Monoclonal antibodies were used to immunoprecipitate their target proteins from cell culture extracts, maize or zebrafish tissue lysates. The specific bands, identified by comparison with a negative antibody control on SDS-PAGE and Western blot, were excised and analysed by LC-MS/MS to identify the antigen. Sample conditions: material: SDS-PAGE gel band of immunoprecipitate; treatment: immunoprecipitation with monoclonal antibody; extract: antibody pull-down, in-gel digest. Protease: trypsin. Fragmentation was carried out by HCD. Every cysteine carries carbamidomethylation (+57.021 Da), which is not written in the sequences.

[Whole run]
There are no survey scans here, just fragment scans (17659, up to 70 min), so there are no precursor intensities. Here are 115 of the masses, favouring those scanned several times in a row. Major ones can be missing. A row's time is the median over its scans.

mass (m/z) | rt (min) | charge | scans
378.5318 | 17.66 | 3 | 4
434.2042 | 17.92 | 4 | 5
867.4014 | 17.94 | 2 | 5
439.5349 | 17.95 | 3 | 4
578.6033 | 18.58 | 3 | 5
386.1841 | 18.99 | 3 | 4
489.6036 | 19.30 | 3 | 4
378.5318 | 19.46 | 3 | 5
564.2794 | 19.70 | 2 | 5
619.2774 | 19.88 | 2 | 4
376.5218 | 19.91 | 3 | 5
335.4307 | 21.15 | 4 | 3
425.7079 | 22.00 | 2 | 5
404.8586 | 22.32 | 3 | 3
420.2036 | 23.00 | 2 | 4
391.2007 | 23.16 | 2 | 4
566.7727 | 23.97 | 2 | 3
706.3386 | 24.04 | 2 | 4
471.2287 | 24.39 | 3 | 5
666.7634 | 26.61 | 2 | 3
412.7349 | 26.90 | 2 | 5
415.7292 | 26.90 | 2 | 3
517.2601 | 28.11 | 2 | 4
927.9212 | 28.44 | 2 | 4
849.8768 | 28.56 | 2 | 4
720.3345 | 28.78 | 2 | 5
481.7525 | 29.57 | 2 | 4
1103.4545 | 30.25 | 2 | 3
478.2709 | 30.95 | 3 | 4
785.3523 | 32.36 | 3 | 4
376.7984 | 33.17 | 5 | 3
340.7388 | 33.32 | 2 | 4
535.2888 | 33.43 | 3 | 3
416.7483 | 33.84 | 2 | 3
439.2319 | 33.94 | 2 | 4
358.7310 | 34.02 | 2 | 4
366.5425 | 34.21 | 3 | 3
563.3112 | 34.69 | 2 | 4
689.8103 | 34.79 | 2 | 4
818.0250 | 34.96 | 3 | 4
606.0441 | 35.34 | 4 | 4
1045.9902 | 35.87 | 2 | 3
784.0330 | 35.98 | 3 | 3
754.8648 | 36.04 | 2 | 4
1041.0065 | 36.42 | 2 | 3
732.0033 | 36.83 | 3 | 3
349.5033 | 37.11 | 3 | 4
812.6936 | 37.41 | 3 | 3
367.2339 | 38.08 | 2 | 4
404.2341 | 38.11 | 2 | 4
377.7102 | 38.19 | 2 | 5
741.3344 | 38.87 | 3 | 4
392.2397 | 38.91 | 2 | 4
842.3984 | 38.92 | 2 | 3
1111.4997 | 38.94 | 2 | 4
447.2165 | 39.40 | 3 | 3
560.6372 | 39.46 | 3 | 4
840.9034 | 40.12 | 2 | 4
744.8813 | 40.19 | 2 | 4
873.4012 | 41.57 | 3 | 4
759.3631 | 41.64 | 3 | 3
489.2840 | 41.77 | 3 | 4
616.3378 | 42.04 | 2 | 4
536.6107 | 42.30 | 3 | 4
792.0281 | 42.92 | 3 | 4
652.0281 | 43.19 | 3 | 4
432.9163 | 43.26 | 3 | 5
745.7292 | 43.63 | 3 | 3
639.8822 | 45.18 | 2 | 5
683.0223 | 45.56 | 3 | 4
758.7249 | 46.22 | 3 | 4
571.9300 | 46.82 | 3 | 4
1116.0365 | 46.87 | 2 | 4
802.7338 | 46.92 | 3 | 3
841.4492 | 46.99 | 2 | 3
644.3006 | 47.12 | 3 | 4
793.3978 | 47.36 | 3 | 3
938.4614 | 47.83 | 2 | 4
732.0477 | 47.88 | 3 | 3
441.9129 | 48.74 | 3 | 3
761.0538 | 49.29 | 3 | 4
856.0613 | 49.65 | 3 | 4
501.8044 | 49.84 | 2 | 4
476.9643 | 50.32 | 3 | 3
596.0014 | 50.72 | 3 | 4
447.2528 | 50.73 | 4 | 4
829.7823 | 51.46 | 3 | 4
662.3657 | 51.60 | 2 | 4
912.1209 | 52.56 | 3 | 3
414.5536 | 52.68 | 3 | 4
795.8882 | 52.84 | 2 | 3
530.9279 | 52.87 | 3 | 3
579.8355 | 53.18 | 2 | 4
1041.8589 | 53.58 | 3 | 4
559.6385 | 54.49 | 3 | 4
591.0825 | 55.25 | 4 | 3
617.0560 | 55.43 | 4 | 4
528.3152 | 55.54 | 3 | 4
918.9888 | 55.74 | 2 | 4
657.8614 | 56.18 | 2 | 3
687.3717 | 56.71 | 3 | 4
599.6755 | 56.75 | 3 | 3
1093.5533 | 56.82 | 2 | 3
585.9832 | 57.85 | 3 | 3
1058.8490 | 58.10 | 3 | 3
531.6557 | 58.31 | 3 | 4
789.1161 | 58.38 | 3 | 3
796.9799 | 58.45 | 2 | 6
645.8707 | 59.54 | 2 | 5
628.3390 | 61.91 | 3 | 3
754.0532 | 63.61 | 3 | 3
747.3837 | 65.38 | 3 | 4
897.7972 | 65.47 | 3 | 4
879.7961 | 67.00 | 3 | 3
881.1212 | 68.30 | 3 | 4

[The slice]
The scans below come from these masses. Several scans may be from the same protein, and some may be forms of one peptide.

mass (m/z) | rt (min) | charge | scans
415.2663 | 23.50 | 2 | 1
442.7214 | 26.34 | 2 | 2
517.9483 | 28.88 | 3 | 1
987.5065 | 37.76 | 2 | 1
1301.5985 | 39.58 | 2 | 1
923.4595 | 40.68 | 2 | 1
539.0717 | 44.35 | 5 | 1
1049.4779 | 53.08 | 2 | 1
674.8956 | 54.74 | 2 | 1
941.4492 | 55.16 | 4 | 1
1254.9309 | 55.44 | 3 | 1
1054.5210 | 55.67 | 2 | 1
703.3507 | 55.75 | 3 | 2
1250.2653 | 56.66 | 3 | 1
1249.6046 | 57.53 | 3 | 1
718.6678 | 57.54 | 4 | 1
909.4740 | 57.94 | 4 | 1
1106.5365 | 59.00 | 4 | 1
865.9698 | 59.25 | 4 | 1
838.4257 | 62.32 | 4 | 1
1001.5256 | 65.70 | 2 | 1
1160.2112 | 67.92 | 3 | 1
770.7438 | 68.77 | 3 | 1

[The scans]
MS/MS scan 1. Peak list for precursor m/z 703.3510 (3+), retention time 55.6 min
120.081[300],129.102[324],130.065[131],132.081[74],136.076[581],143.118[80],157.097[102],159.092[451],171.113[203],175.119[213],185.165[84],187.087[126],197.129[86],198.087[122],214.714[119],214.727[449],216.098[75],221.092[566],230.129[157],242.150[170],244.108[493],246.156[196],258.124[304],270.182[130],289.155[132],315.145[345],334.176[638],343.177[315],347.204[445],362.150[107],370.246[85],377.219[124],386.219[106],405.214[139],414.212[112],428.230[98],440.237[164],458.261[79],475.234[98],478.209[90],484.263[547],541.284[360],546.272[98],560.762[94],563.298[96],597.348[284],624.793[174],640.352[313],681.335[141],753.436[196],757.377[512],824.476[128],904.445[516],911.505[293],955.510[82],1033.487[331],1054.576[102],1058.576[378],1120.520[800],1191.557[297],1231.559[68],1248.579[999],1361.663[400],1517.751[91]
Peptide matches:
  YGIAWGVLGASEFCLHTAR, 99%
Source protein: Glutaryl-CoA dehydrogenase, mitochondrial (GCDH, Q92947, Homo sapiens)
Peak assignments:
* 120.081 = F immonium
* 129.102 = int. GV-CO
* 136.076 = Y immonium
* 143.118 = int. GI-CO
* 157.097 = int. GV
* 159.092 = W immonium
* 171.113 = int. GI
* 175.119 = y1
* 198.087 = int. GAS-H2O
* 216.098 = int. GAS
* 221.092 = b2
* 230.129 = int. AW-CO
* 242.150 = int. GIA
* 244.108 = int. WG
* 246.156 = y2
* 258.124 = int. AW
* 270.182 = int. GVL
* 315.145 = int. AWG
* 334.176 = b3
* 343.177 = int. WGV
* 347.204 = y3
* 377.219 = a4
* 405.214 = b4
* 414.212 = int. AWGV
* 428.230 = int. GIAW
* 484.263 = y4
* 560.762 = y9^2+
* 597.348 = y5
* 624.793 = y11^2+
* 681.335 = y12^2+
* 757.377 = y6
* 904.445 = y7
* 1033.487 = y8
* 1120.520 = y9
* 1191.557 = y10
* 1231.559 = y11-NH3
* 1248.579 = y11
* 1361.663 = y12
* 1517.751 = y14

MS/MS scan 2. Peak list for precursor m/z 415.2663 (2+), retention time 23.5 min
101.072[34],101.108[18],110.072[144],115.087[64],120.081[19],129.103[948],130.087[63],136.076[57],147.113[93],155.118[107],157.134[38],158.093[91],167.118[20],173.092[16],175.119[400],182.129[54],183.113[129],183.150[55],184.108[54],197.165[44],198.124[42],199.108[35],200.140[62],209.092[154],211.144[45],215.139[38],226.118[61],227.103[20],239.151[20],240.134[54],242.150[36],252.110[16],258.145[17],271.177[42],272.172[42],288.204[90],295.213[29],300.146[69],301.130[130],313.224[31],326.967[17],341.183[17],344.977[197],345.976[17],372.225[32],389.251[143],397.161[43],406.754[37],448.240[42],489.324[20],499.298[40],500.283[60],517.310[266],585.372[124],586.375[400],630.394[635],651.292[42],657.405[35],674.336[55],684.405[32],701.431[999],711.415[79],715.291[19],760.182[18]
Peptide matches:
  KALQTLR, 99%
Source protein: Solute carrier family 2, facilitated glucose transporter member 5 (SLC2A5, P22732, Homo sapiens)
Peak assignments:
* 101.072 = Q immonium
* 101.108 = a1
* 158.093 = y1-NH3
* 175.119 = y1
* 182.129 = b2-H2O
* 183.113 = b2-NH3
* 200.140 = b2
* 215.139 = int. TL
* 242.150 = int. LQ
* 271.177 = y2-NH3
* 288.204 = y2
* 295.213 = b3-H2O
* 313.224 = b3
* 372.225 = y3-NH3
* 389.251 = y3
* 406.754 = prec-NH3^2+
* 499.298 = y4-H2O
* 500.283 = y4-NH3
* 517.310 = y4
* 630.394 = y5
* 684.405 = y6-NH3
* 701.431 = y6

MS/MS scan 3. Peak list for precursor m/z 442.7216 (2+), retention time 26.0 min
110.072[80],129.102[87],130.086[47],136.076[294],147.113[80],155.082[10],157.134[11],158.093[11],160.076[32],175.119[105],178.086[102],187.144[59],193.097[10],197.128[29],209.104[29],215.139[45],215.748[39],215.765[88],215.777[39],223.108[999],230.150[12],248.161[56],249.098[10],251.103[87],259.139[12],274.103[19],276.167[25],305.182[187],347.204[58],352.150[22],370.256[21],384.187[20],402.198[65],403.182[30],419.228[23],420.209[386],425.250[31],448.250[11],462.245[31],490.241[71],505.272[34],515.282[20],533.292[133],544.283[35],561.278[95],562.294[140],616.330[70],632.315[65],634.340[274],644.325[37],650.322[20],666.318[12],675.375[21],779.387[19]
Peptide matches:
  SYTLN[Deamidated]GTK, 99%
Source protein: Glutaryl-CoA dehydrogenase, mitochondrial (GCDH, Q92947, Homo sapiens)
Peak assignments:
* 129.102 = y1-H2O
* 130.086 = y1-NH3
* 136.076 = Y immonium
* 147.113 = y1
* 187.144 = int. TL-CO
* 197.128 = int. TL-H2O
* 215.139 = int. TL
* 223.108 = a2
* 230.150 = y2-H2O
* 248.161 = y2
* 251.103 = b2
* 274.103 = int. N[Deamidated]GT
* 305.182 = y3
* 352.150 = b3
* 402.198 = y4-H2O
* 403.182 = y4-NH3
* 420.209 = y4
* 515.282 = y5-H2O
* 533.292 = y5
* 616.330 = y6-H2O
* 634.340 = y6
* 779.387 = y7-H2O

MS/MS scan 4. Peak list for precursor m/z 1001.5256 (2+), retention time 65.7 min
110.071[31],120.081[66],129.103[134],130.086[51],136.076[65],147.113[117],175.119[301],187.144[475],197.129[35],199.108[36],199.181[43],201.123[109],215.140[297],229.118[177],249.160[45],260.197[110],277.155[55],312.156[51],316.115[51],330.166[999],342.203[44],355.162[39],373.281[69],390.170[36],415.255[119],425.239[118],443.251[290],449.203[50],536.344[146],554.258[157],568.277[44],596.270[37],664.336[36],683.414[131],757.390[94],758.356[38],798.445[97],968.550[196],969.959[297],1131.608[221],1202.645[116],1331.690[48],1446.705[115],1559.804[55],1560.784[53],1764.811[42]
Peptide matches:
  TLDLIDEAYGLDFYILK, 99%
Source protein: Large ribosomal subunit protein bL28m (MRPL28, Q13084, Homo sapiens)
Peak assignments:
* 120.081 = F immonium
* 129.103 = y1-H2O
* 130.086 = y1-NH3
* 136.076 = Y immonium
* 147.113 = y1
* 187.144 = a2
* 197.129 = b2-H2O
* 201.123 = int. LD-CO
* 215.140 = b2
* 229.118 = int. LD
* 249.160 = int. YI-CO
* 260.197 = y2
* 277.155 = int. YI
* 312.156 = b3-H2O
* 316.115 = int. DEA
* 330.166 = b3
* 342.203 = int. LDL
* 373.281 = y3
* 415.255 = a4
* 425.239 = b4-H2O
* 443.251 = b4
* 449.203 = int. YGLD
* 536.344 = y4
* 683.414 = y5
* 798.445 = y6
* 968.550 = y8
* 1131.608 = y9
* 1202.645 = y10
* 1331.690 = y11
* 1446.705 = y12
* 1559.804 = y13

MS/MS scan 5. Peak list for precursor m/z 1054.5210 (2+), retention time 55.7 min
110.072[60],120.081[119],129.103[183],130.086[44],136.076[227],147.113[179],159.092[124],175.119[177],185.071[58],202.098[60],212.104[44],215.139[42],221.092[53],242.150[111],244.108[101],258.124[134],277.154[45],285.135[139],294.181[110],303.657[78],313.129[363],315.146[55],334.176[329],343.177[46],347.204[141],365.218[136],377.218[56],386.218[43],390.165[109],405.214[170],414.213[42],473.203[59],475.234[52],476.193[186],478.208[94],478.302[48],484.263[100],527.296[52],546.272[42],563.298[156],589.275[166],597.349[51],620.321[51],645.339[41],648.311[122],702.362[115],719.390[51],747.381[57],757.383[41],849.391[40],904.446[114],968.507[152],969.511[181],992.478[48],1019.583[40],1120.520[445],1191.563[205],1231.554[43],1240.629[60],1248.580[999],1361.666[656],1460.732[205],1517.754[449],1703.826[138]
Same neutral mass as scan 1, in a different charge state and at about the same time. Shared peaks include scan 1's y5, y6, y7, y9, y10, y11, y12 and y14.
Peptide matches:
  YGIAWGVLGASEFCLHTAR, 99%
Source protein: Glutaryl-CoA dehydrogenase, mitochondrial (GCDH, Q92947, Homo sapiens)
Peak assignments:
* 110.072 = H immonium
* 120.081 = F immonium
* 136.076 = Y immonium
* 159.092 = W immonium
* 175.119 = y1
* 221.092 = b2
* 242.150 = int. GIA
* 244.108 = int. WG
* 258.124 = int. AW
* 315.146 = int. AWG
* 334.176 = b3
* 343.177 = int. WGV
* 347.204 = y3
* 377.218 = a4
* 405.214 = b4
* 414.213 = int. AWGV
* 484.263 = y4
* 597.349 = y5
* 620.321 = a6
* 648.311 = b6
* 719.390 = a7
* 747.381 = b7
* 757.383 = y6
* 904.446 = y7
* 1120.520 = y9
* 1191.563 = y10
* 1231.554 = y11-NH3
* 1248.580 = y11
* 1361.666 = y12
* 1460.732 = y13
* 1517.754 = y14
* 1703.826 = y15

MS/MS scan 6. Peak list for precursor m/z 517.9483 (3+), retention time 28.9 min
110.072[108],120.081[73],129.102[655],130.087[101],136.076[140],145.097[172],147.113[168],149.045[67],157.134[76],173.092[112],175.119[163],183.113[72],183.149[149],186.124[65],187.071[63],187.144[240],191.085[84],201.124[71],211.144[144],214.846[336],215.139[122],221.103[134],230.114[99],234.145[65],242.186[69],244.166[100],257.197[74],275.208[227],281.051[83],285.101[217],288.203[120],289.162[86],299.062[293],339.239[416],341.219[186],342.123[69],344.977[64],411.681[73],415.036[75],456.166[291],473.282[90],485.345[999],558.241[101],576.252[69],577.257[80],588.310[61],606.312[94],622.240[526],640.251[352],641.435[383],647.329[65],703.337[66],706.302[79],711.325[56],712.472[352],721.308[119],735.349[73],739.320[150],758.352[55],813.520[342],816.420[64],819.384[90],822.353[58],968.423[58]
Peptide matches:
  M[Oxidation]HGGGPSVTAGVPLKK, 99%
Source protein: Monofunctional C1-tetrahydrofolate synthase, mitochondrial (MTHFD1L, Q6UB35, Homo sapiens)
Peak assignments:
* 110.072 = H immonium
* 129.102 = y1-H2O
* 130.087 = y1-NH3
* 145.097 = int. TA-CO
* 147.113 = y1
* 173.092 = int. TA
* 183.113 = int. VT-H2O
* 183.149 = int. PL-CO
* 201.124 = int. VT
* 211.144 = int. PL
* 221.103 = b2-CH4SO
* 230.114 = int. TAG
* 242.186 = int. LK
* 257.197 = y2-H2O
* 275.208 = y2
* 285.101 = b2
* 339.239 = int. PLK
* 342.123 = b3
* 411.681 = b9-H2O^2+
* 456.166 = b5
* 485.345 = y4
* 576.252 = b7-CH4SO
* 622.240 = b7-H2O
* 640.251 = b7
* 641.435 = y6
* 711.325 = a8
* 712.472 = y7
* 721.308 = b8-H2O
* 739.320 = b8
* 813.520 = y8
* 822.353 = b9-H2O
* 968.423 = b11

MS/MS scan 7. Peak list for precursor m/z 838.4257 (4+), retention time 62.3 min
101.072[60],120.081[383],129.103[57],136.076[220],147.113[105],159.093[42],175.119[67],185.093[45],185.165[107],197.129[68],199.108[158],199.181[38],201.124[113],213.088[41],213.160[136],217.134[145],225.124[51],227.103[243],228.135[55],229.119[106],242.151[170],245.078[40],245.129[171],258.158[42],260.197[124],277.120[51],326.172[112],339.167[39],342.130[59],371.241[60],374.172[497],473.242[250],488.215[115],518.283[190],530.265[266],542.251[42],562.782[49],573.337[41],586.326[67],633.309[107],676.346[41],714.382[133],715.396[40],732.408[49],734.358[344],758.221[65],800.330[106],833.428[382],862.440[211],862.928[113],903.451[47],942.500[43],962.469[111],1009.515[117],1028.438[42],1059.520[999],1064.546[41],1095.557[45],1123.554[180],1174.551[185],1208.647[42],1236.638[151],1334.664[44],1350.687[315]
Peptide matches:
  LTRPGSSYFNLNPFEVLQIDPEVTDEEIK, 99%
Source protein: DnaJ homolog subfamily C member 8 (DNAJC8, O75937, Homo sapiens)
Peak assignments:
* 101.072 = Q immonium
* 120.081 = F immonium
* 129.103 = y1-H2O
* 136.076 = Y immonium
* 147.113 = y1
* 185.093 = int. DP-CO
* 185.165 = int. VL-CO
* 197.129 = b2-H2O
* 199.108 = int. PE-CO
* 201.124 = int. VT
* 213.088 = int. DP
* 213.160 = int. VL
* 217.134 = int. PF-CO
* 227.103 = int. PE
* 228.135 = int. NL
* 229.119 = int. EV
* 242.151 = int. LQ
* 245.078 = int. DE
* 245.129 = int. PF
* 258.158 = int. TR
* 260.197 = y2
* 277.120 = int. FE
* 326.172 = int. IDP
* 342.130 = int. DPE
* 371.241 = b3
* 374.172 = int. PFE
* 473.242 = int. PFEV
* 488.215 = int. NPFE
* 518.283 = y4
* 530.265 = y9^2+
* 586.326 = int. PFEVL
* 633.309 = y5
* 714.382 = int. PFEVLQ
* 734.358 = y6
* 833.428 = y7
* 862.440 = b8
* 903.451 = b16-NH3^2+
* 962.469 = y8
* 1009.515 = b9
* 1059.520 = y9
* 1095.557 = a10
* 1123.554 = b10
* 1174.551 = y10
* 1208.647 = a11
* 1236.638 = b11
* 1350.687 = b12

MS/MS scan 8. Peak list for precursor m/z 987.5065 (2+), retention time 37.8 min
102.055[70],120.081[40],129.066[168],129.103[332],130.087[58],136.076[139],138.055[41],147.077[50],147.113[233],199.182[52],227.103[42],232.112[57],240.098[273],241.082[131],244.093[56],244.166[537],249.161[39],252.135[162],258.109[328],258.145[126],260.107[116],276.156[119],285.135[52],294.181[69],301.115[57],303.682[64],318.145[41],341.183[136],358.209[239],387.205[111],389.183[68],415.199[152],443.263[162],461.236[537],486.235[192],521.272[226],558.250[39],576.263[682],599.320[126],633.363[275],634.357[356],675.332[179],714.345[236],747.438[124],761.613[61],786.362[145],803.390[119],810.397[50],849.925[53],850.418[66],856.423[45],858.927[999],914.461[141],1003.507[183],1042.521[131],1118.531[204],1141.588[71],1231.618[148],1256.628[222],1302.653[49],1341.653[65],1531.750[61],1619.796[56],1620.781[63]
Peptide matches:
  KEGKPTIVEEDDPELFK, 90%
Source protein: DnaJ homolog subfamily C member 8 (DNAJC8, O75937, Homo sapiens)
Peak assignments:
* 102.055 = E immonium
* 120.081 = F immonium
* 129.103 = y1-H2O
* 130.087 = y1-NH3
* 147.113 = y1
* 258.145 = b2
* 294.181 = y2
* 443.263 = b4
* 633.363 = y5
* 849.925 = y15-H2O^2+
* 850.418 = y15-NH3^2+
* 858.927 = y15^2+
* 914.461 = b16^2+
* 1341.653 = b12
* 1531.750 = y13

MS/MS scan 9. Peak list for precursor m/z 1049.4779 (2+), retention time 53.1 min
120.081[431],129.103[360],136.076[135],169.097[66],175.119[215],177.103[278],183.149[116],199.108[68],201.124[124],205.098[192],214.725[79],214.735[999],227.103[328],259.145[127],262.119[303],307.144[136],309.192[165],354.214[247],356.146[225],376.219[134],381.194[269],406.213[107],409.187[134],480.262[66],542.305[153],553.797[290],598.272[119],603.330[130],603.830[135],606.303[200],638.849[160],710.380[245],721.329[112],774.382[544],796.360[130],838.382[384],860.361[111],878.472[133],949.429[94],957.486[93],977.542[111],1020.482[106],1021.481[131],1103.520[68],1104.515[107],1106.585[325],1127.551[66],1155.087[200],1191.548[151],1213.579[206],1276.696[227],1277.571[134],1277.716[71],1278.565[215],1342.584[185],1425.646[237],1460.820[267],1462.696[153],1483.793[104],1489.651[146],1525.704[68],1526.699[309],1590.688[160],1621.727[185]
Peptide matches: unknown

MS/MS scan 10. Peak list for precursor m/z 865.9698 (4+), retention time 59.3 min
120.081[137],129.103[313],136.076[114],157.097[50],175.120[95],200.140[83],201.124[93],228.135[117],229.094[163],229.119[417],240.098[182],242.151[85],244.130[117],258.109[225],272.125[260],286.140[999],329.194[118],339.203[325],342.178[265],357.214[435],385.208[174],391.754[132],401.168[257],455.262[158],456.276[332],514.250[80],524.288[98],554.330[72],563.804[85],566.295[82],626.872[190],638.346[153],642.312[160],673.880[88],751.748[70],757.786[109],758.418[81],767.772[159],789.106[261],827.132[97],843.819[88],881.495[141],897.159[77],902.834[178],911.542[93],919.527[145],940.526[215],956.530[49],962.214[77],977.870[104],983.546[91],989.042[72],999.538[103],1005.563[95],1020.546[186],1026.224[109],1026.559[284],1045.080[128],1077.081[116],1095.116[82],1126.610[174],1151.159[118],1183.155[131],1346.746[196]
Peptide matches:
  IDGVEQLNNILVIGM[Oxidation]TNRPDLIDEALLRPGR, 99%
Source protein: Vesicle-fusing ATPase (NSF, P46459, Homo sapiens)
Peak assignments:
* 129.103 = int. GV-CO
* 157.097 = int. GV
* 175.120 = y1
* 200.140 = int. LN-CO
* 201.124 = a2
* 228.135 = int. LN
* 229.094 = int. NN
* 229.119 = b2
* 240.098 = int. EQ-H2O
* 242.151 = int. QL
* 258.109 = int. EQ
* 272.125 = int. DGV
* 286.140 = b3
* 329.194 = y3
* 342.178 = int. LNN
* 357.214 = a4
* 385.208 = b4
* 391.754 = y7^2+
* 401.168 = int. DGVE
* 455.262 = int. LNNI
* 456.276 = y8^2+
* 514.250 = b5
* 626.872 = y11^2+
* 642.312 = b6
* 789.106 = y21^3+
* 902.834 = y24^3+
* 911.542 = y8
* 940.526 = y25^3+
* 1020.546 = y18^2+
* 1026.224 = y27^3+
* 1026.559 = y27^3+ isotope
* 1045.080 = y19-CH4SO^2+
* 1077.081 = y19^2+
* 1126.610 = y20^2+
* 1151.159 = y21-CH4SO^2+
* 1183.155 = y21^2+

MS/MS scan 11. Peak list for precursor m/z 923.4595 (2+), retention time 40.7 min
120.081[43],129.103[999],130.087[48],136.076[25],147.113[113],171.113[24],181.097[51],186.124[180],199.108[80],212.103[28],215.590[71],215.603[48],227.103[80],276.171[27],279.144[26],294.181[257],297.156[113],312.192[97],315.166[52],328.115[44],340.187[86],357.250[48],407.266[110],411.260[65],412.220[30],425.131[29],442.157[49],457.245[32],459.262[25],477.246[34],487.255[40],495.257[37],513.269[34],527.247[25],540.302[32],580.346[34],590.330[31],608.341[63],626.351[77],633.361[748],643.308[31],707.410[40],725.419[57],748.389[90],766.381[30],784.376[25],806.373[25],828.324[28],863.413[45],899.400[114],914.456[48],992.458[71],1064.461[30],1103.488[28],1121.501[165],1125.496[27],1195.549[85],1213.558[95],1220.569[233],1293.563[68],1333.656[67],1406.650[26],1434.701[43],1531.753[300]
Compared with scan 8, the neutral mass is about 128.09 Da lighter. Recurring here: that scan's y1, y2, y5 and y13. Moved by the same mass: scan 8's b4 to 315.166 (b3 here), b12 to 1213.558 (b11 here).
Peptide matches:
  EGKPTIVEEDDPELFK, 99%
Source protein: DnaJ homolog subfamily C member 8 (DNAJC8, O75937, Homo sapiens)
Peak assignments:
* 120.081 = F immonium
* 129.103 = y1-H2O
* 130.087 = y1-NH3
* 147.113 = y1
* 171.113 = int. PT-CO
* 181.097 = int. PT-H2O
* 186.124 = int. GK
* 199.108 = int. PT
* 227.103 = int. PE
* 276.171 = y2-H2O
* 294.181 = y2
* 297.156 = b3-H2O
* 312.192 = int. PTI
* 315.166 = b3
* 328.115 = int. DDP
* 340.187 = int. PEL
* 407.266 = y3
* 411.260 = int. PTIV
* 412.220 = b4
* 487.255 = int. PELF
* 495.257 = b5-H2O
* 513.269 = b5
* 540.302 = int. PTIVE
* 608.341 = b6-H2O
* 626.351 = b6
* 633.361 = y5
* 707.410 = b7-H2O
* 725.419 = b7
* 748.389 = y6
* 766.381 = y13^2+
* 863.413 = y7
* 914.456 = prec-H2O^2+
* 992.458 = y8
* 1103.488 = y9-H2O
* 1121.501 = y9
* 1195.549 = b11-H2O
* 1213.558 = b11
* 1220.569 = y10
* 1333.656 = y11
* 1434.701 = y12
* 1531.753 = y13
Probably mixed in: NPDDITQEEYGEFYK (2+, m/z 924.40): b2 212.103, b4 442.157, y3 457.245, y5 643.308, y6 806.373, y8 1064.461, y10 1293.563, y11 1406.650

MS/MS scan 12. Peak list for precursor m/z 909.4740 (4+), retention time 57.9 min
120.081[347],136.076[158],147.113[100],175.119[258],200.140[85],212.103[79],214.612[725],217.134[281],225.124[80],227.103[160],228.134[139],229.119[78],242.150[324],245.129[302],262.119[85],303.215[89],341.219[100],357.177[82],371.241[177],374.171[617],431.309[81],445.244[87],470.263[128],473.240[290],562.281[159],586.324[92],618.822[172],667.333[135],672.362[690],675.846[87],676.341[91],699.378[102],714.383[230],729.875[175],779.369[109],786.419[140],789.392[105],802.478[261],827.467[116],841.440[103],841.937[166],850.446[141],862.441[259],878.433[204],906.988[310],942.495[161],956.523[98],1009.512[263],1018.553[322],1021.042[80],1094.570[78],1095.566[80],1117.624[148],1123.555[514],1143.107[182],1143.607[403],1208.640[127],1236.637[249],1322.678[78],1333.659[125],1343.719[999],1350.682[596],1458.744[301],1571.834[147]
Compared with scan 7, the neutral mass is about 284.19 Da heavier. Shared peaks include scan 7's b3, b8, b9, b10, b11 and b12. Moved by the same mass: that scan's y1 to 431.309 (y3 here), y4 to 802.478 (y6 here), y6 to 1018.553 (y8 here), y7 to 1117.624 (y9 here), y9 to 1343.719 (y11 here).
Peptide matches:
  LTRPGSSYFNLNPFEVLQIDPEVTDEEIKKR, 99%
Source protein: DnaJ homolog subfamily C member 8 (DNAJC8, O75937, Homo sapiens)
Peak assignments:
* 120.081 = F immonium
* 136.076 = Y immonium
* 175.119 = y1
* 200.140 = int. NL-CO
* 212.103 = int. NP
* 217.134 = int. PF-CO
* 227.103 = int. PE
* 228.134 = int. NL
* 229.119 = int. EV
* 242.150 = int. LQ
* 245.129 = int. PF
* 262.119 = int. FN
* 303.215 = y2
* 341.219 = int. VLQ
* 357.177 = int. QID
* 371.241 = b3
* 374.171 = int. PFE
* 431.309 = y3
* 470.263 = int. EVLQ
* 473.240 = int. PFEV
* 562.281 = b10^2+
* 586.324 = int. PFEVL
* 618.822 = b11^2+
* 667.333 = b12-NH3^2+
* 672.362 = y11^2+
* 675.846 = b12^2+
* 699.378 = b7
* 714.383 = int. PFEVLQ
* 729.875 = y12^2+
* 786.419 = y13^2+
* 789.392 = b14-NH3^2+
* 802.478 = y6
* 841.440 = y14-H2O^2+
* 841.937 = y14-NH3^2+
* 850.446 = y14^2+
* 862.441 = b8
* 906.988 = y15^2+
* 956.523 = y16^2+
* 1009.512 = b9
* 1018.553 = y8
* 1021.042 = y17^2+
* 1094.570 = y18^2+
* 1095.566 = a10
* 1117.624 = y9
* 1123.555 = b10
* 1143.107 = y19^2+
* 1143.607 = y19^2+ isotope
* 1208.640 = a11
* 1236.637 = b11
* 1322.678 = a12
* 1333.659 = b12-NH3
* 1343.719 = y11
* 1350.682 = b12
* 1458.744 = y12
* 1571.834 = y13

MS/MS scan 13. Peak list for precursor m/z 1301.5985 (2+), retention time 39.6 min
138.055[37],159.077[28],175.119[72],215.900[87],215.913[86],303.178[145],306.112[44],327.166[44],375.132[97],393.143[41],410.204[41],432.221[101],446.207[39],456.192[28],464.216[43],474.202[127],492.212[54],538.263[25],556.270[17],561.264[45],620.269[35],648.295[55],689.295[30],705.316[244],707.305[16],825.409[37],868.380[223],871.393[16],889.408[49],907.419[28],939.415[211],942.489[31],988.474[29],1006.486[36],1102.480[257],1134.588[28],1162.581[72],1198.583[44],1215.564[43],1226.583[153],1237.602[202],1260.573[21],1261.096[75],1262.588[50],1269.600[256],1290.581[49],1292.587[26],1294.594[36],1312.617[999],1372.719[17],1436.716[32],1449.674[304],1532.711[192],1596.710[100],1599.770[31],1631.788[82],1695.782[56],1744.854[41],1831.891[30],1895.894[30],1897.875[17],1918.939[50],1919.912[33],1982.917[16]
Peptide matches:
  SAM[Oxidation]SVQSSLVM[Oxidation]HPIYAYGSEEQR, 99%
Source protein: Glutaryl-CoA dehydrogenase, mitochondrial (GCDH, Q92947, Homo sapiens)
Peak assignments:
* 159.077 = b2
* 175.119 = y1
* 303.178 = y2
* 306.112 = b3
* 375.132 = b4-H2O
* 393.143 = b4
* 432.221 = y3
* 464.216 = a5
* 474.202 = b5-H2O
* 492.212 = b5
* 556.270 = b6-CH4SO
* 561.264 = y4
* 620.269 = b6
* 648.295 = y5
* 689.295 = b7-H2O
* 705.316 = y6
* 707.305 = b7
* 868.380 = y7
* 889.408 = b9-H2O
* 907.419 = b9
* 939.415 = y8
* 942.489 = b10-CH4SO
* 988.474 = b10-H2O
* 1006.486 = b10
* 1102.480 = y9
* 1215.564 = y10
* 1226.583 = b12-CH4SO
* 1262.588 = a12
* 1269.600 = prec-CH4SO^2+
* 1290.581 = b12
* 1292.587 = prec-H2O^2+
* 1312.617 = y11
* 1436.716 = b14-CH4SO
* 1449.674 = y12
* 1532.711 = y13-CH4SO
* 1596.710 = y13
* 1631.788 = y14-CH4SO
* 1695.782 = y14
* 1831.891 = y16-CH4SO
* 1895.894 = y16
* 1897.875 = b17
* 1918.939 = y17-CH4SO
* 1982.917 = y17

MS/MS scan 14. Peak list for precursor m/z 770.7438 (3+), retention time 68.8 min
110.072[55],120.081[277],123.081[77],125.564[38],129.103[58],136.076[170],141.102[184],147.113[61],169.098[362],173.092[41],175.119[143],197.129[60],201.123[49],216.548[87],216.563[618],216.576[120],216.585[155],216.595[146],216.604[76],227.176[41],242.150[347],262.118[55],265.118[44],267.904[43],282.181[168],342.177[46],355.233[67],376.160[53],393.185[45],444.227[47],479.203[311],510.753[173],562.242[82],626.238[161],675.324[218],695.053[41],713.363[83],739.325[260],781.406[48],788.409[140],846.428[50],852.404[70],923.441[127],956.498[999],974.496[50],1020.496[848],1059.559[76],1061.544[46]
Peptide matches:
  GALLFNNIFSIVPAILM[Oxidation]GCSR at M+1, 90%
Source protein: Solute carrier family 2, facilitated glucose transporter member 5 (SLC2A5, P22732, Homo sapiens)
Peak assignments:
* 120.081 = F immonium
* 175.119 = y1
* 242.150 = b3
* 282.181 = int. PAI
* 342.177 = int. NNI
* 355.233 = b4
* 376.160 = int. FNN
* 479.203 = y4
* 510.753 = y9^2+
* 562.242 = y5-CH4SO
* 626.238 = y5
* 675.324 = y6-CH4SO
* 713.363 = b7-NH3
* 739.325 = y6
* 781.406 = y14-H2O^2+
* 788.409 = y7-CH4SO
* 852.404 = y7
* 923.441 = y8
* 956.498 = y9-CH4SO
* 1020.496 = y9
* 1059.559 = b10-H2O

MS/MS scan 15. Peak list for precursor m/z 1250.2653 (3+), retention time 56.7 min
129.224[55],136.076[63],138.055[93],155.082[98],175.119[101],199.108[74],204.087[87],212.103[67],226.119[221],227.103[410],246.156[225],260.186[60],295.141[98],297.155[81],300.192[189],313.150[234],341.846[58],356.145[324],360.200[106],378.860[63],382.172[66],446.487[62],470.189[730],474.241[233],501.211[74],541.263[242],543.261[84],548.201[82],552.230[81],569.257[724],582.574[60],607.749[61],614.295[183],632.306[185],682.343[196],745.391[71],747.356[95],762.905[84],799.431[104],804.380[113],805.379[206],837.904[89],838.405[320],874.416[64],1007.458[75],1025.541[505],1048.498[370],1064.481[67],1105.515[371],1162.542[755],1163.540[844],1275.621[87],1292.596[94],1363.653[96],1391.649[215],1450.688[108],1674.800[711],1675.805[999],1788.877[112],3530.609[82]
Peptide matches:
  ASATGMIIM[Oxidation]DGVEVPEENVLPGASSLGGPFGCLNNAR at M+2, 85%
  ASATGMIIM[Oxidation]DGVEVPEEN[Deamidated]VLPGASSLGGPFGCLNNAR at M+1, 10%
Either deamidation, or the instrument picked a heavier isotope.
Source protein: Glutaryl-CoA dehydrogenase, mitochondrial (GCDH, Q92947, Homo sapiens)
Peak assignments (first sequence):
* 155.082 = int. PG
* 175.119 = y1
* 199.108 = int. PE-CO
* 212.103 = b3-H2O
* 226.119 = int. PGA
* 227.103 = int. PE
* 246.156 = y2
* 313.150 = b4-H2O
* 356.145 = int. PEE
* 360.200 = y3
* 470.189 = int. PEEN
* 474.241 = y4
* 501.211 = b6-H2O
* 569.257 = int. PEENV
* 614.295 = b7-H2O
* 632.306 = b7
* 682.343 = int. PEENVL
* 745.391 = b8
* 747.356 = y6
* 804.380 = y7
* 805.379 = y7 isotope
* 837.904 = y17^2+
* 838.405 = y17^2+ isotope
* 874.416 = b9-H2O
* 1007.458 = b10
* 1048.498 = y9
* 1064.481 = b11
* 1105.515 = y10
* 1162.542 = y11
* 1163.540 = b12
* 1275.621 = y12
* 1292.596 = b13
* 1363.653 = a14
* 1391.649 = b14
* 1674.800 = y17
* 1675.805 = y17 isotope

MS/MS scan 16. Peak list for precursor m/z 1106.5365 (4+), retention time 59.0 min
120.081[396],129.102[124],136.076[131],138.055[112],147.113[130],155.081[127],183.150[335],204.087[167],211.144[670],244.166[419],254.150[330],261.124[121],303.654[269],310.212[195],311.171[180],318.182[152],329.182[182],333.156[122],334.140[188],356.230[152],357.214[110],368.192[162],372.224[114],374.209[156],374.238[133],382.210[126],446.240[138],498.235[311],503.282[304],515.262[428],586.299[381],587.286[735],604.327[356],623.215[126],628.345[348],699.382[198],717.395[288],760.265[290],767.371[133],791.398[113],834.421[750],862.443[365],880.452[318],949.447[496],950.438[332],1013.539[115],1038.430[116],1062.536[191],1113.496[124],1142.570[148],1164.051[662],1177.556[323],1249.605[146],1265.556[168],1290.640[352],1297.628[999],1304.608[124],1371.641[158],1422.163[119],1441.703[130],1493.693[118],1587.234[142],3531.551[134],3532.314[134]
Peptide matches:
  ASIGAGFIYPLVGTM[Oxidation]STM[Oxidation]PGLPTRPCFYDIDLDTETEQVK, 90%
Source protein: Monofunctional C1-tetrahydrofolate synthase, mitochondrial (MTHFD1L, Q6UB35, Homo sapiens)
Peak assignments:
* 120.081 = F immonium
* 129.102 = y1-H2O
* 136.076 = Y immonium
* 147.113 = y1
* 155.081 = int. PG
* 183.150 = int. PL-CO
* 211.144 = int. PL
* 244.166 = a3
* 254.150 = b3-H2O
* 261.124 = int. YP
* 310.212 = int. PLV
* 311.171 = b4-H2O
* 318.182 = int. GFI
* 329.182 = b4
* 333.156 = int. GAGF
* 356.230 = y3-H2O
* 357.214 = y3-NH3
* 374.209 = int. IYP
* 374.238 = y3
* 382.210 = b5-H2O
* 503.282 = y4
* 586.299 = b7-H2O
* 604.327 = y5
* 699.382 = b8-H2O
* 717.395 = b8
* 834.421 = y7
* 862.443 = b9-H2O
* 880.452 = b9
* 949.447 = y8
* 1062.536 = y9
* 1164.051 = y19^2+
* 1177.556 = y10
* 1290.640 = y11
* 1297.628 = y22^2+

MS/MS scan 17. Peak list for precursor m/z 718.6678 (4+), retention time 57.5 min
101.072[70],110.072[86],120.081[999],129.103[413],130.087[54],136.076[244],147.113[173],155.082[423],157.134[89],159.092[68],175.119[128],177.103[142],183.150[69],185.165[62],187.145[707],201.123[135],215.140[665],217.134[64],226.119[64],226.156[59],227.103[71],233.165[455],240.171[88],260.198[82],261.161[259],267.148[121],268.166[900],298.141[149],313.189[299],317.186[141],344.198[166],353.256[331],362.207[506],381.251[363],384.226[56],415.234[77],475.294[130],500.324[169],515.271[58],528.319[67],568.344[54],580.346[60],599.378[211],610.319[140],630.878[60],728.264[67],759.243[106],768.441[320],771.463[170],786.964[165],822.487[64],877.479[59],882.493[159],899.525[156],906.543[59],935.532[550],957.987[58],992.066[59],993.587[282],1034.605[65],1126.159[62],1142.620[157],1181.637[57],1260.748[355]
Peptide matches:
  TLFIFPGLLPEAPSKPGLPKPQATVPR, 90%
Source protein: Protein GPR108 (GPR108, Q9NPR9, Homo sapiens)
Peak assignments:
* 101.072 = Q immonium
* 120.081 = F immonium
* 155.082 = int. PG
* 175.119 = y1
* 187.145 = a2
* 201.123 = int. TV
* 215.140 = b2
* 226.119 = int. PQ
* 226.156 = int. KP
* 227.103 = int. PE
* 233.165 = int. LF-CO
* 261.161 = int. LF
* 268.166 = int. PGL
* 298.141 = int. PEA
* 313.189 = int. PSK
* 344.198 = b3-H2O
* 362.207 = b3
* 381.251 = int. PGLL
* 384.226 = int. APSK
* 415.234 = int. IFPG
* 475.294 = b4
* 580.346 = int. PSKPGL
* 610.319 = int. PEAPSK
* 630.878 = y12^2+
* 768.441 = y7
* 786.964 = y15^2+
* 822.487 = y16^2+
* 935.532 = y18^2+
* 993.587 = y9
* 1260.748 = y12

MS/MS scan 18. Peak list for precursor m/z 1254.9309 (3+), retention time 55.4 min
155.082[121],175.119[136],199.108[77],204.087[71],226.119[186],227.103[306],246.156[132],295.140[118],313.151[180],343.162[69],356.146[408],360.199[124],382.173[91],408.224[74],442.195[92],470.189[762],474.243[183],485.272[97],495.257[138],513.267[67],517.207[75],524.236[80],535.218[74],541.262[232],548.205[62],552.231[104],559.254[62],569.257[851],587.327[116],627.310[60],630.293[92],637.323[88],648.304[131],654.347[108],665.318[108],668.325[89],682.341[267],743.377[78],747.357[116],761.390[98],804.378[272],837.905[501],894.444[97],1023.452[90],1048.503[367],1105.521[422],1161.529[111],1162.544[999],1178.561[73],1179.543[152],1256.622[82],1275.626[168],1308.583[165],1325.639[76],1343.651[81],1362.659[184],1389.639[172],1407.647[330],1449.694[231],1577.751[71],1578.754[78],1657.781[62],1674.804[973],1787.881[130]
Peptide matches:
  ASATGM[Oxidation]IIM[Oxidation]DGVEVPEENVLPGASSLGGPFGCLNNAR, 99%
Source protein: Glutaryl-CoA dehydrogenase, mitochondrial (GCDH, Q92947, Homo sapiens)
Peak assignments:
* 155.082 = int. PG
* 175.119 = y1
* 199.108 = int. PE-CO
* 226.119 = int. PGA
* 227.103 = int. PE
* 246.156 = y2
* 313.151 = b4-H2O
* 343.162 = int. ENV
* 356.146 = int. PEE
* 360.199 = y3
* 470.189 = int. PEEN
* 474.243 = y4
* 513.267 = int. PGASSL
* 517.207 = b6-H2O
* 535.218 = b6
* 569.257 = int. PEENV
* 587.327 = y5
* 630.293 = b7-H2O
* 648.304 = b7
* 682.341 = int. PEENVL
* 743.377 = b8-H2O
* 747.357 = y6
* 761.390 = b8
* 804.378 = y7
* 837.905 = y17^2+
* 894.444 = y18^2+
* 1023.452 = b10
* 1048.503 = y9
* 1105.521 = y10
* 1161.529 = b12-H2O
* 1162.544 = y11
* 1178.561 = y34^3+
* 1179.543 = b12
* 1275.626 = y12
* 1308.583 = b13
* 1343.651 = b14-CH4SO
* 1362.659 = y13
* 1389.639 = b14-H2O
* 1407.647 = b14
* 1449.694 = y14
* 1577.751 = y16
* 1578.754 = y16 isotope
* 1657.781 = y17-NH3
* 1674.804 = y17
* 1787.881 = y18

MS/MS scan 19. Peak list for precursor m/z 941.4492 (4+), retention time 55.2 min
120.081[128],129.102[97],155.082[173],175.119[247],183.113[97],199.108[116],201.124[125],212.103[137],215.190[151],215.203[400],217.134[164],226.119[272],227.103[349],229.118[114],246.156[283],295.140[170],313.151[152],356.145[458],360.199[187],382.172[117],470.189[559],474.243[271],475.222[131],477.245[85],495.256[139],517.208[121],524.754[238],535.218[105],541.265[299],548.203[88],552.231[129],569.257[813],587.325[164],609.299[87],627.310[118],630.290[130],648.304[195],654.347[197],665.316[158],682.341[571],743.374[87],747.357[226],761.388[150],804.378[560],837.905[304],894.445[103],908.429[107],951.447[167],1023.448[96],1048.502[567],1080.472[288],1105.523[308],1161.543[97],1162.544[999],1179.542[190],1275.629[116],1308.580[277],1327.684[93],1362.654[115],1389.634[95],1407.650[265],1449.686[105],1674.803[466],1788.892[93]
The same neutral mass as scan 18, at another charge and at about the same time. The peaks in common include that scan's y10, y11, y12, y13, y14, y17, y17^2+ and y18^2+.
Peptide matches:
  ASATGM[Oxidation]IIM[Oxidation]DGVEVPEENVLPGASSLGGPFGCLNNAR, 99%
Source protein: Glutaryl-CoA dehydrogenase, mitochondrial (GCDH, Q92947, Homo sapiens)
Peak assignments:
* 120.081 = F immonium
* 155.082 = int. PG
* 175.119 = y1
* 183.113 = int. SL-H2O
* 199.108 = int. PE-CO
* 201.124 = int. SL
* 212.103 = b3-H2O
* 226.119 = int. PGA
* 227.103 = int. PE
* 229.118 = int. VE
* 246.156 = y2
* 313.151 = b4-H2O
* 356.145 = int. PEE
* 360.199 = y3
* 470.189 = int. PEEN
* 474.243 = y4
* 517.208 = b6-H2O
* 524.754 = y9^2+
* 535.218 = b6
* 569.257 = int. PEENV
* 587.325 = y5
* 630.290 = b7-H2O
* 648.304 = b7
* 682.341 = int. PEENVL
* 743.374 = b8-H2O
* 747.357 = y6
* 761.388 = b8
* 804.378 = y7
* 837.905 = y17^2+
* 894.445 = y18^2+
* 908.429 = b9
* 951.447 = y8
* 1023.448 = b10
* 1048.502 = y9
* 1080.472 = b11
* 1105.523 = y10
* 1162.544 = y11
* 1179.542 = b12
* 1275.629 = y12
* 1308.580 = b13
* 1362.654 = y13
* 1389.634 = b14-H2O
* 1407.650 = b14
* 1449.686 = y14
* 1674.803 = y17

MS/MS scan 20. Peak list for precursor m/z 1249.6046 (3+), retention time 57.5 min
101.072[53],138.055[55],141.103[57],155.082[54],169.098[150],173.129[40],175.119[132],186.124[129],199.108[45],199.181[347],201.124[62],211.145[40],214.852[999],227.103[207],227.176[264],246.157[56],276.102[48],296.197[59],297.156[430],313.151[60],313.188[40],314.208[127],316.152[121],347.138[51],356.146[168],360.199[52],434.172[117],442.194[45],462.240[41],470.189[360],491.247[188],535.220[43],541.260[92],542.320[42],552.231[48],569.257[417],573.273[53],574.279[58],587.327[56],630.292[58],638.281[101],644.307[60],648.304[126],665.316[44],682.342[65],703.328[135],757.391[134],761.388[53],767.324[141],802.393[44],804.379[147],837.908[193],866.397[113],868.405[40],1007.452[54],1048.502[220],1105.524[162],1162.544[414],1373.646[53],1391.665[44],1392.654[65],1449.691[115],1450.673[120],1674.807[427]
Compared with scan 19, this peptide measures about 15.98 Da lighter. The peaks in common include scan 19's y5, y7, y9, y10, y11, y14, y17 and y17^2+. Shifted by that mass: that scan's b10 to 1007.452, b14 to 1391.665.
Peptide matches:
  ASATGM[Oxidation]IIMDGVEVPEENVLPGASSLGGPFGCLNNAR, 90%
Source protein: Glutaryl-CoA dehydrogenase, mitochondrial (GCDH, Q92947, Homo sapiens)
Peak assignments:
* 175.119 = y1
* 246.157 = y2
* 313.151 = b4-H2O
* 356.146 = int. PEE
* 360.199 = y3
* 470.189 = int. PEEN
* 535.220 = b6
* 569.257 = int. PEENV
* 587.327 = y5
* 630.292 = b7-H2O
* 648.304 = b7
* 682.342 = int. PEENVL
* 761.388 = b8
* 804.379 = y7
* 837.908 = y17^2+
* 1007.452 = b10
* 1048.502 = y9
* 1105.524 = y10
* 1162.544 = y11
* 1373.646 = b14-H2O
* 1391.665 = b14
* 1449.691 = y14
* 1674.807 = y17

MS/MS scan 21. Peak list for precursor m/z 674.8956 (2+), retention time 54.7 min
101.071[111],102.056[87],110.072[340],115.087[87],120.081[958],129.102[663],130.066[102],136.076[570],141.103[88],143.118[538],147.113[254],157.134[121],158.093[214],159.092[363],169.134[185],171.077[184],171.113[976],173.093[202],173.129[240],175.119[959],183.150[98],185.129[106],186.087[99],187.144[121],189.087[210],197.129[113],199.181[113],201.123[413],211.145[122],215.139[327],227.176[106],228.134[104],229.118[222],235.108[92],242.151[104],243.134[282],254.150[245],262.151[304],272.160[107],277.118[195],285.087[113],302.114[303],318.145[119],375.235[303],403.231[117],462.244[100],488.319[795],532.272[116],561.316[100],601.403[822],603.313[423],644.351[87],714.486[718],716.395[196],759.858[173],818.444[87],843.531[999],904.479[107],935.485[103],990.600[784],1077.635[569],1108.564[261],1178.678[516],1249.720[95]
Peptide matches:
  VATSFELIIISR, 99%
Source protein: Solute carrier family 2, facilitated glucose transporter member 5 (SLC2A5, P22732, Homo sapiens)
Peak assignments:
* 102.056 = E immonium
* 120.081 = F immonium
* 143.118 = a2
* 158.093 = y1-NH3
* 171.077 = int. TS-H2O
* 171.113 = b2
* 173.093 = int. AT
* 173.129 = int. IS-CO
* 175.119 = y1
* 189.087 = int. TS
* 199.181 = int. LI-CO
* 201.123 = int. IS
* 215.139 = int. EL-CO
* 227.176 = int. LI
* 235.108 = int. SF
* 243.134 = int. EL
* 254.150 = b3-H2O
* 262.151 = y2
* 272.160 = b3
* 277.118 = int. FE
* 375.235 = y3
* 488.319 = y4
* 601.403 = y5
* 714.486 = y6
* 843.531 = y7
* 990.600 = y8
* 1077.635 = y9
* 1178.678 = y10
* 1249.720 = y11

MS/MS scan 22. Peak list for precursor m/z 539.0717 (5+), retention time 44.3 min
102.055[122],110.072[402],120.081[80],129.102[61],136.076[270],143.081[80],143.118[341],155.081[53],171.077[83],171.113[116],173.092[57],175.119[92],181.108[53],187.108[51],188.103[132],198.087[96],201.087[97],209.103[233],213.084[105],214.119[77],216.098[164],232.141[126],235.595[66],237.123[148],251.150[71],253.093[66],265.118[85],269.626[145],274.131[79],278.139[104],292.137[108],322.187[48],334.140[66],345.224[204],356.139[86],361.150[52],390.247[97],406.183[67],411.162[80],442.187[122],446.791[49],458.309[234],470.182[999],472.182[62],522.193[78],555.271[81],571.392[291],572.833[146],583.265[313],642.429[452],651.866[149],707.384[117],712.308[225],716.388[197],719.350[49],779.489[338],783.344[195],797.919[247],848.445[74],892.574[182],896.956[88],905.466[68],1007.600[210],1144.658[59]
Peptide matches:
  HAM[Oxidation]NLEAVNTYEGTHDIHALILGR, 99%
Source protein: Glutaryl-CoA dehydrogenase, mitochondrial (GCDH, Q92947, Homo sapiens)
Peak assignments:
* 102.055 = E immonium
* 110.072 = H immonium
* 136.076 = Y immonium
* 143.118 = int. AV-CO
* 171.113 = int. AV
* 173.092 = int. EA-CO
* 175.119 = y1
* 181.108 = a2
* 188.103 = int. NT-CO
* 198.087 = int. NT-H2O
* 201.087 = int. EA
* 209.103 = b2
* 214.119 = int. VN
* 216.098 = int. NT
* 232.141 = y2
* 235.595 = b4^2+
* 237.123 = int. TY-CO
* 251.150 = int. IH
* 253.093 = int. HD
* 265.118 = int. TY
* 292.137 = b5^2+
* 322.187 = int. IHA
* 345.224 = y3
* 356.139 = b3
* 390.247 = y7^2+
* 406.183 = b4-CH4SO
* 411.162 = int. GTHD
* 442.187 = a4
* 446.791 = y8^2+
* 458.309 = y4
* 470.182 = b4
* 555.271 = a5
* 571.392 = y5
* 572.833 = y10^2+
* 583.265 = b5
* 642.429 = y6
* 651.866 = y12^2+
* 707.384 = y13-H2O^2+
* 712.308 = b6
* 716.388 = y13^2+
* 719.350 = b7-CH4SO
* 779.489 = y7
* 783.344 = b7
* 797.919 = y14^2+
* 848.445 = y15^2+
* 892.574 = y8
* 896.956 = y16-NH3^2+
* 905.466 = y16^2+
* 1007.600 = y9
* 1144.658 = y10

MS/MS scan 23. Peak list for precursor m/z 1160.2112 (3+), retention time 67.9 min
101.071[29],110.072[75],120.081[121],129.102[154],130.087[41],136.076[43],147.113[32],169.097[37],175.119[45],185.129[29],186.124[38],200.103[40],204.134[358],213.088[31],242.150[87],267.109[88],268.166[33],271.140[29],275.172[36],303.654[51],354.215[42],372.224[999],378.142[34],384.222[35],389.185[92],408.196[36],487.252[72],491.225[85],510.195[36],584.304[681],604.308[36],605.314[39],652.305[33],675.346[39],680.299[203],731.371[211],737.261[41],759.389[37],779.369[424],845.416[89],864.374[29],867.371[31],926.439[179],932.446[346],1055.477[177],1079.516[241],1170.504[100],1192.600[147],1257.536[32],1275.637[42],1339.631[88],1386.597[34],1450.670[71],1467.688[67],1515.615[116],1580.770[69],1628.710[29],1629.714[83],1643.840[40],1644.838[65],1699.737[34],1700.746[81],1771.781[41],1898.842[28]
Peptide matches:
  HEENGLVFEDSEELAAQLQM[Oxidation]LFSNFPDPAGK, 99%
Source protein: Chitobiosyldiphosphodolichol beta-mannosyltransferase (ALG1, Q9BT22, Homo sapiens)
Peak assignments:
* 101.071 = Q immonium
* 110.072 = H immonium
* 120.081 = F immonium
* 129.102 = y1-H2O
* 130.087 = y1-NH3
* 147.113 = y1
* 169.097 = int. PA
* 185.129 = int. LA
* 186.124 = y2-H2O
* 200.103 = int. AQ
* 204.134 = y2
* 213.088 = int. PD
* 242.150 = int. QL
* 267.109 = b2
* 271.140 = int. AAQ
* 275.172 = y3
* 354.215 = y4-H2O
* 372.224 = y4
* 378.142 = b3-H2O
* 384.222 = int. NGLV
* 389.185 = int. LQM[Oxidation]
* 408.196 = int. M[Oxidation]LF
* 487.252 = y5
* 510.195 = b4
* 584.304 = y6
* 652.305 = a6
* 680.299 = b6
* 731.371 = y7
* 779.369 = b7
* 845.416 = y8
* 926.439 = b8
* 932.446 = y9
* 1055.477 = b9
* 1079.516 = y10
* 1170.504 = b10
* 1192.600 = y11
* 1257.536 = b11
* 1275.637 = y12-CH4SO
* 1339.631 = y12
* 1450.670 = y13-NH3
* 1467.688 = y13
* 1515.615 = b13
* 1580.770 = y14
* 1628.710 = b14
* 1644.838 = y15-CH4SO
* 1699.737 = b15
* 1898.842 = b17

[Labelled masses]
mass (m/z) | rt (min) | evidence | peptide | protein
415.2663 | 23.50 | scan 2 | KALQTLR | SLC2A5
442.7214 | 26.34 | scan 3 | SYTLN[Deamidated]GTK | GCDH
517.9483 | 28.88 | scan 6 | M[Oxidation]HGGGPSVTAGVPLKK | MTHFD1L
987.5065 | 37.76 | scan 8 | KEGKPTIVEEDDPELFK | DNAJC8
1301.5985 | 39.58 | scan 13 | SAM[Oxidation]SVQSSLVM[Oxidation]HPIYAYGSEEQR | GCDH
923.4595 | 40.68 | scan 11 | EGKPTIVEEDDPELFK | DNAJC8
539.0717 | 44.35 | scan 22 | HAM[Oxidation]NLEAVNTYEGTHDIHALILGR | GCDH
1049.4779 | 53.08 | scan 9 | unassigned | -
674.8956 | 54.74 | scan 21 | VATSFELIIISR | SLC2A5
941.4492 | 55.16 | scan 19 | ASATGM[Oxidation]IIM[Oxidation]DGVEVPEENVLPGASSLGGPFGCLNNAR | GCDH
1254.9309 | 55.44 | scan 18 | ASATGM[Oxidation]IIM[Oxidation]DGVEVPEENVLPGASSLGGPFGCLNNAR | GCDH
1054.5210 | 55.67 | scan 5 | YGIAWGVLGASEFCLHTAR | GCDH
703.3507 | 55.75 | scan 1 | YGIAWGVLGASEFCLHTAR | GCDH
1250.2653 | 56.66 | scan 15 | ASATGMIIM[Oxidation]DGVEVPEENVLPGASSLGGPFGCLNNAR at M+2 | GCDH
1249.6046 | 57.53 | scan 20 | ASATGM[Oxidation]IIMDGVEVPEENVLPGASSLGGPFGCLNNAR | GCDH
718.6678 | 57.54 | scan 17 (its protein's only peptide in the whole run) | TLFIFPGLLPEAPSKPGLPKPQATVPR | GPR108 (rests on one peptide)
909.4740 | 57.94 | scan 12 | LTRPGSSYFNLNPFEVLQIDPEVTDEEIKKR | DNAJC8
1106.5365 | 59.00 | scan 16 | ASIGAGFIYPLVGTM[Oxidation]STM[Oxidation]PGLPTRPCFYDIDLDTETEQVK | MTHFD1L
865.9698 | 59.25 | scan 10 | IDGVEQLNNILVIGM[Oxidation]TNRPDLIDEALLRPGR | NSF
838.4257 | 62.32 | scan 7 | LTRPGSSYFNLNPFEVLQIDPEVTDEEIK | DNAJC8
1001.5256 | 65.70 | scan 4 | TLDLIDEAYGLDFYILK | MRPL28
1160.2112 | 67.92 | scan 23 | HEENGLVFEDSEELAAQLQM[Oxidation]LFSNFPDPAGK | ALG1
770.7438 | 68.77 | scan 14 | GALLFNNIFSIVPAILM[Oxidation]GCSR at M+1 | SLC2A5

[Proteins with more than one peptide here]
- Scans 1, 3, 5, 13, 15, 18, 19, 20 and 22: 5 peptides of Glutaryl-CoA dehydrogenase, mitochondrial (GCDH, Q92947, Homo sapiens). These scans cover residues 139-161, 203-210, 258-313 and 403-426 of its 438 residues.
- Scans 2, 14 and 21: 3 peptides of Solute carrier family 2, facilitated glucose transporter member 5 (SLC2A5, P22732, Homo sapiens). These scans cover residues 100-132 and 232-238 of its 501 residues.
- Scans 6 and 16: 2 peptides of Monofunctional C1-tetrahydrofolate synthase, mitochondrial (MTHFD1L, Q6UB35, Homo sapiens). These scans cover residues 749-764 and 936-975 of its 978 residues.
- Scans 7, 8, 11 and 12: 4 peptides of DnaJ homolog subfamily C member 8 (DNAJC8, O75937, Homo sapiens). These scans cover residues 46-76 and 143-159 of its 253 residues.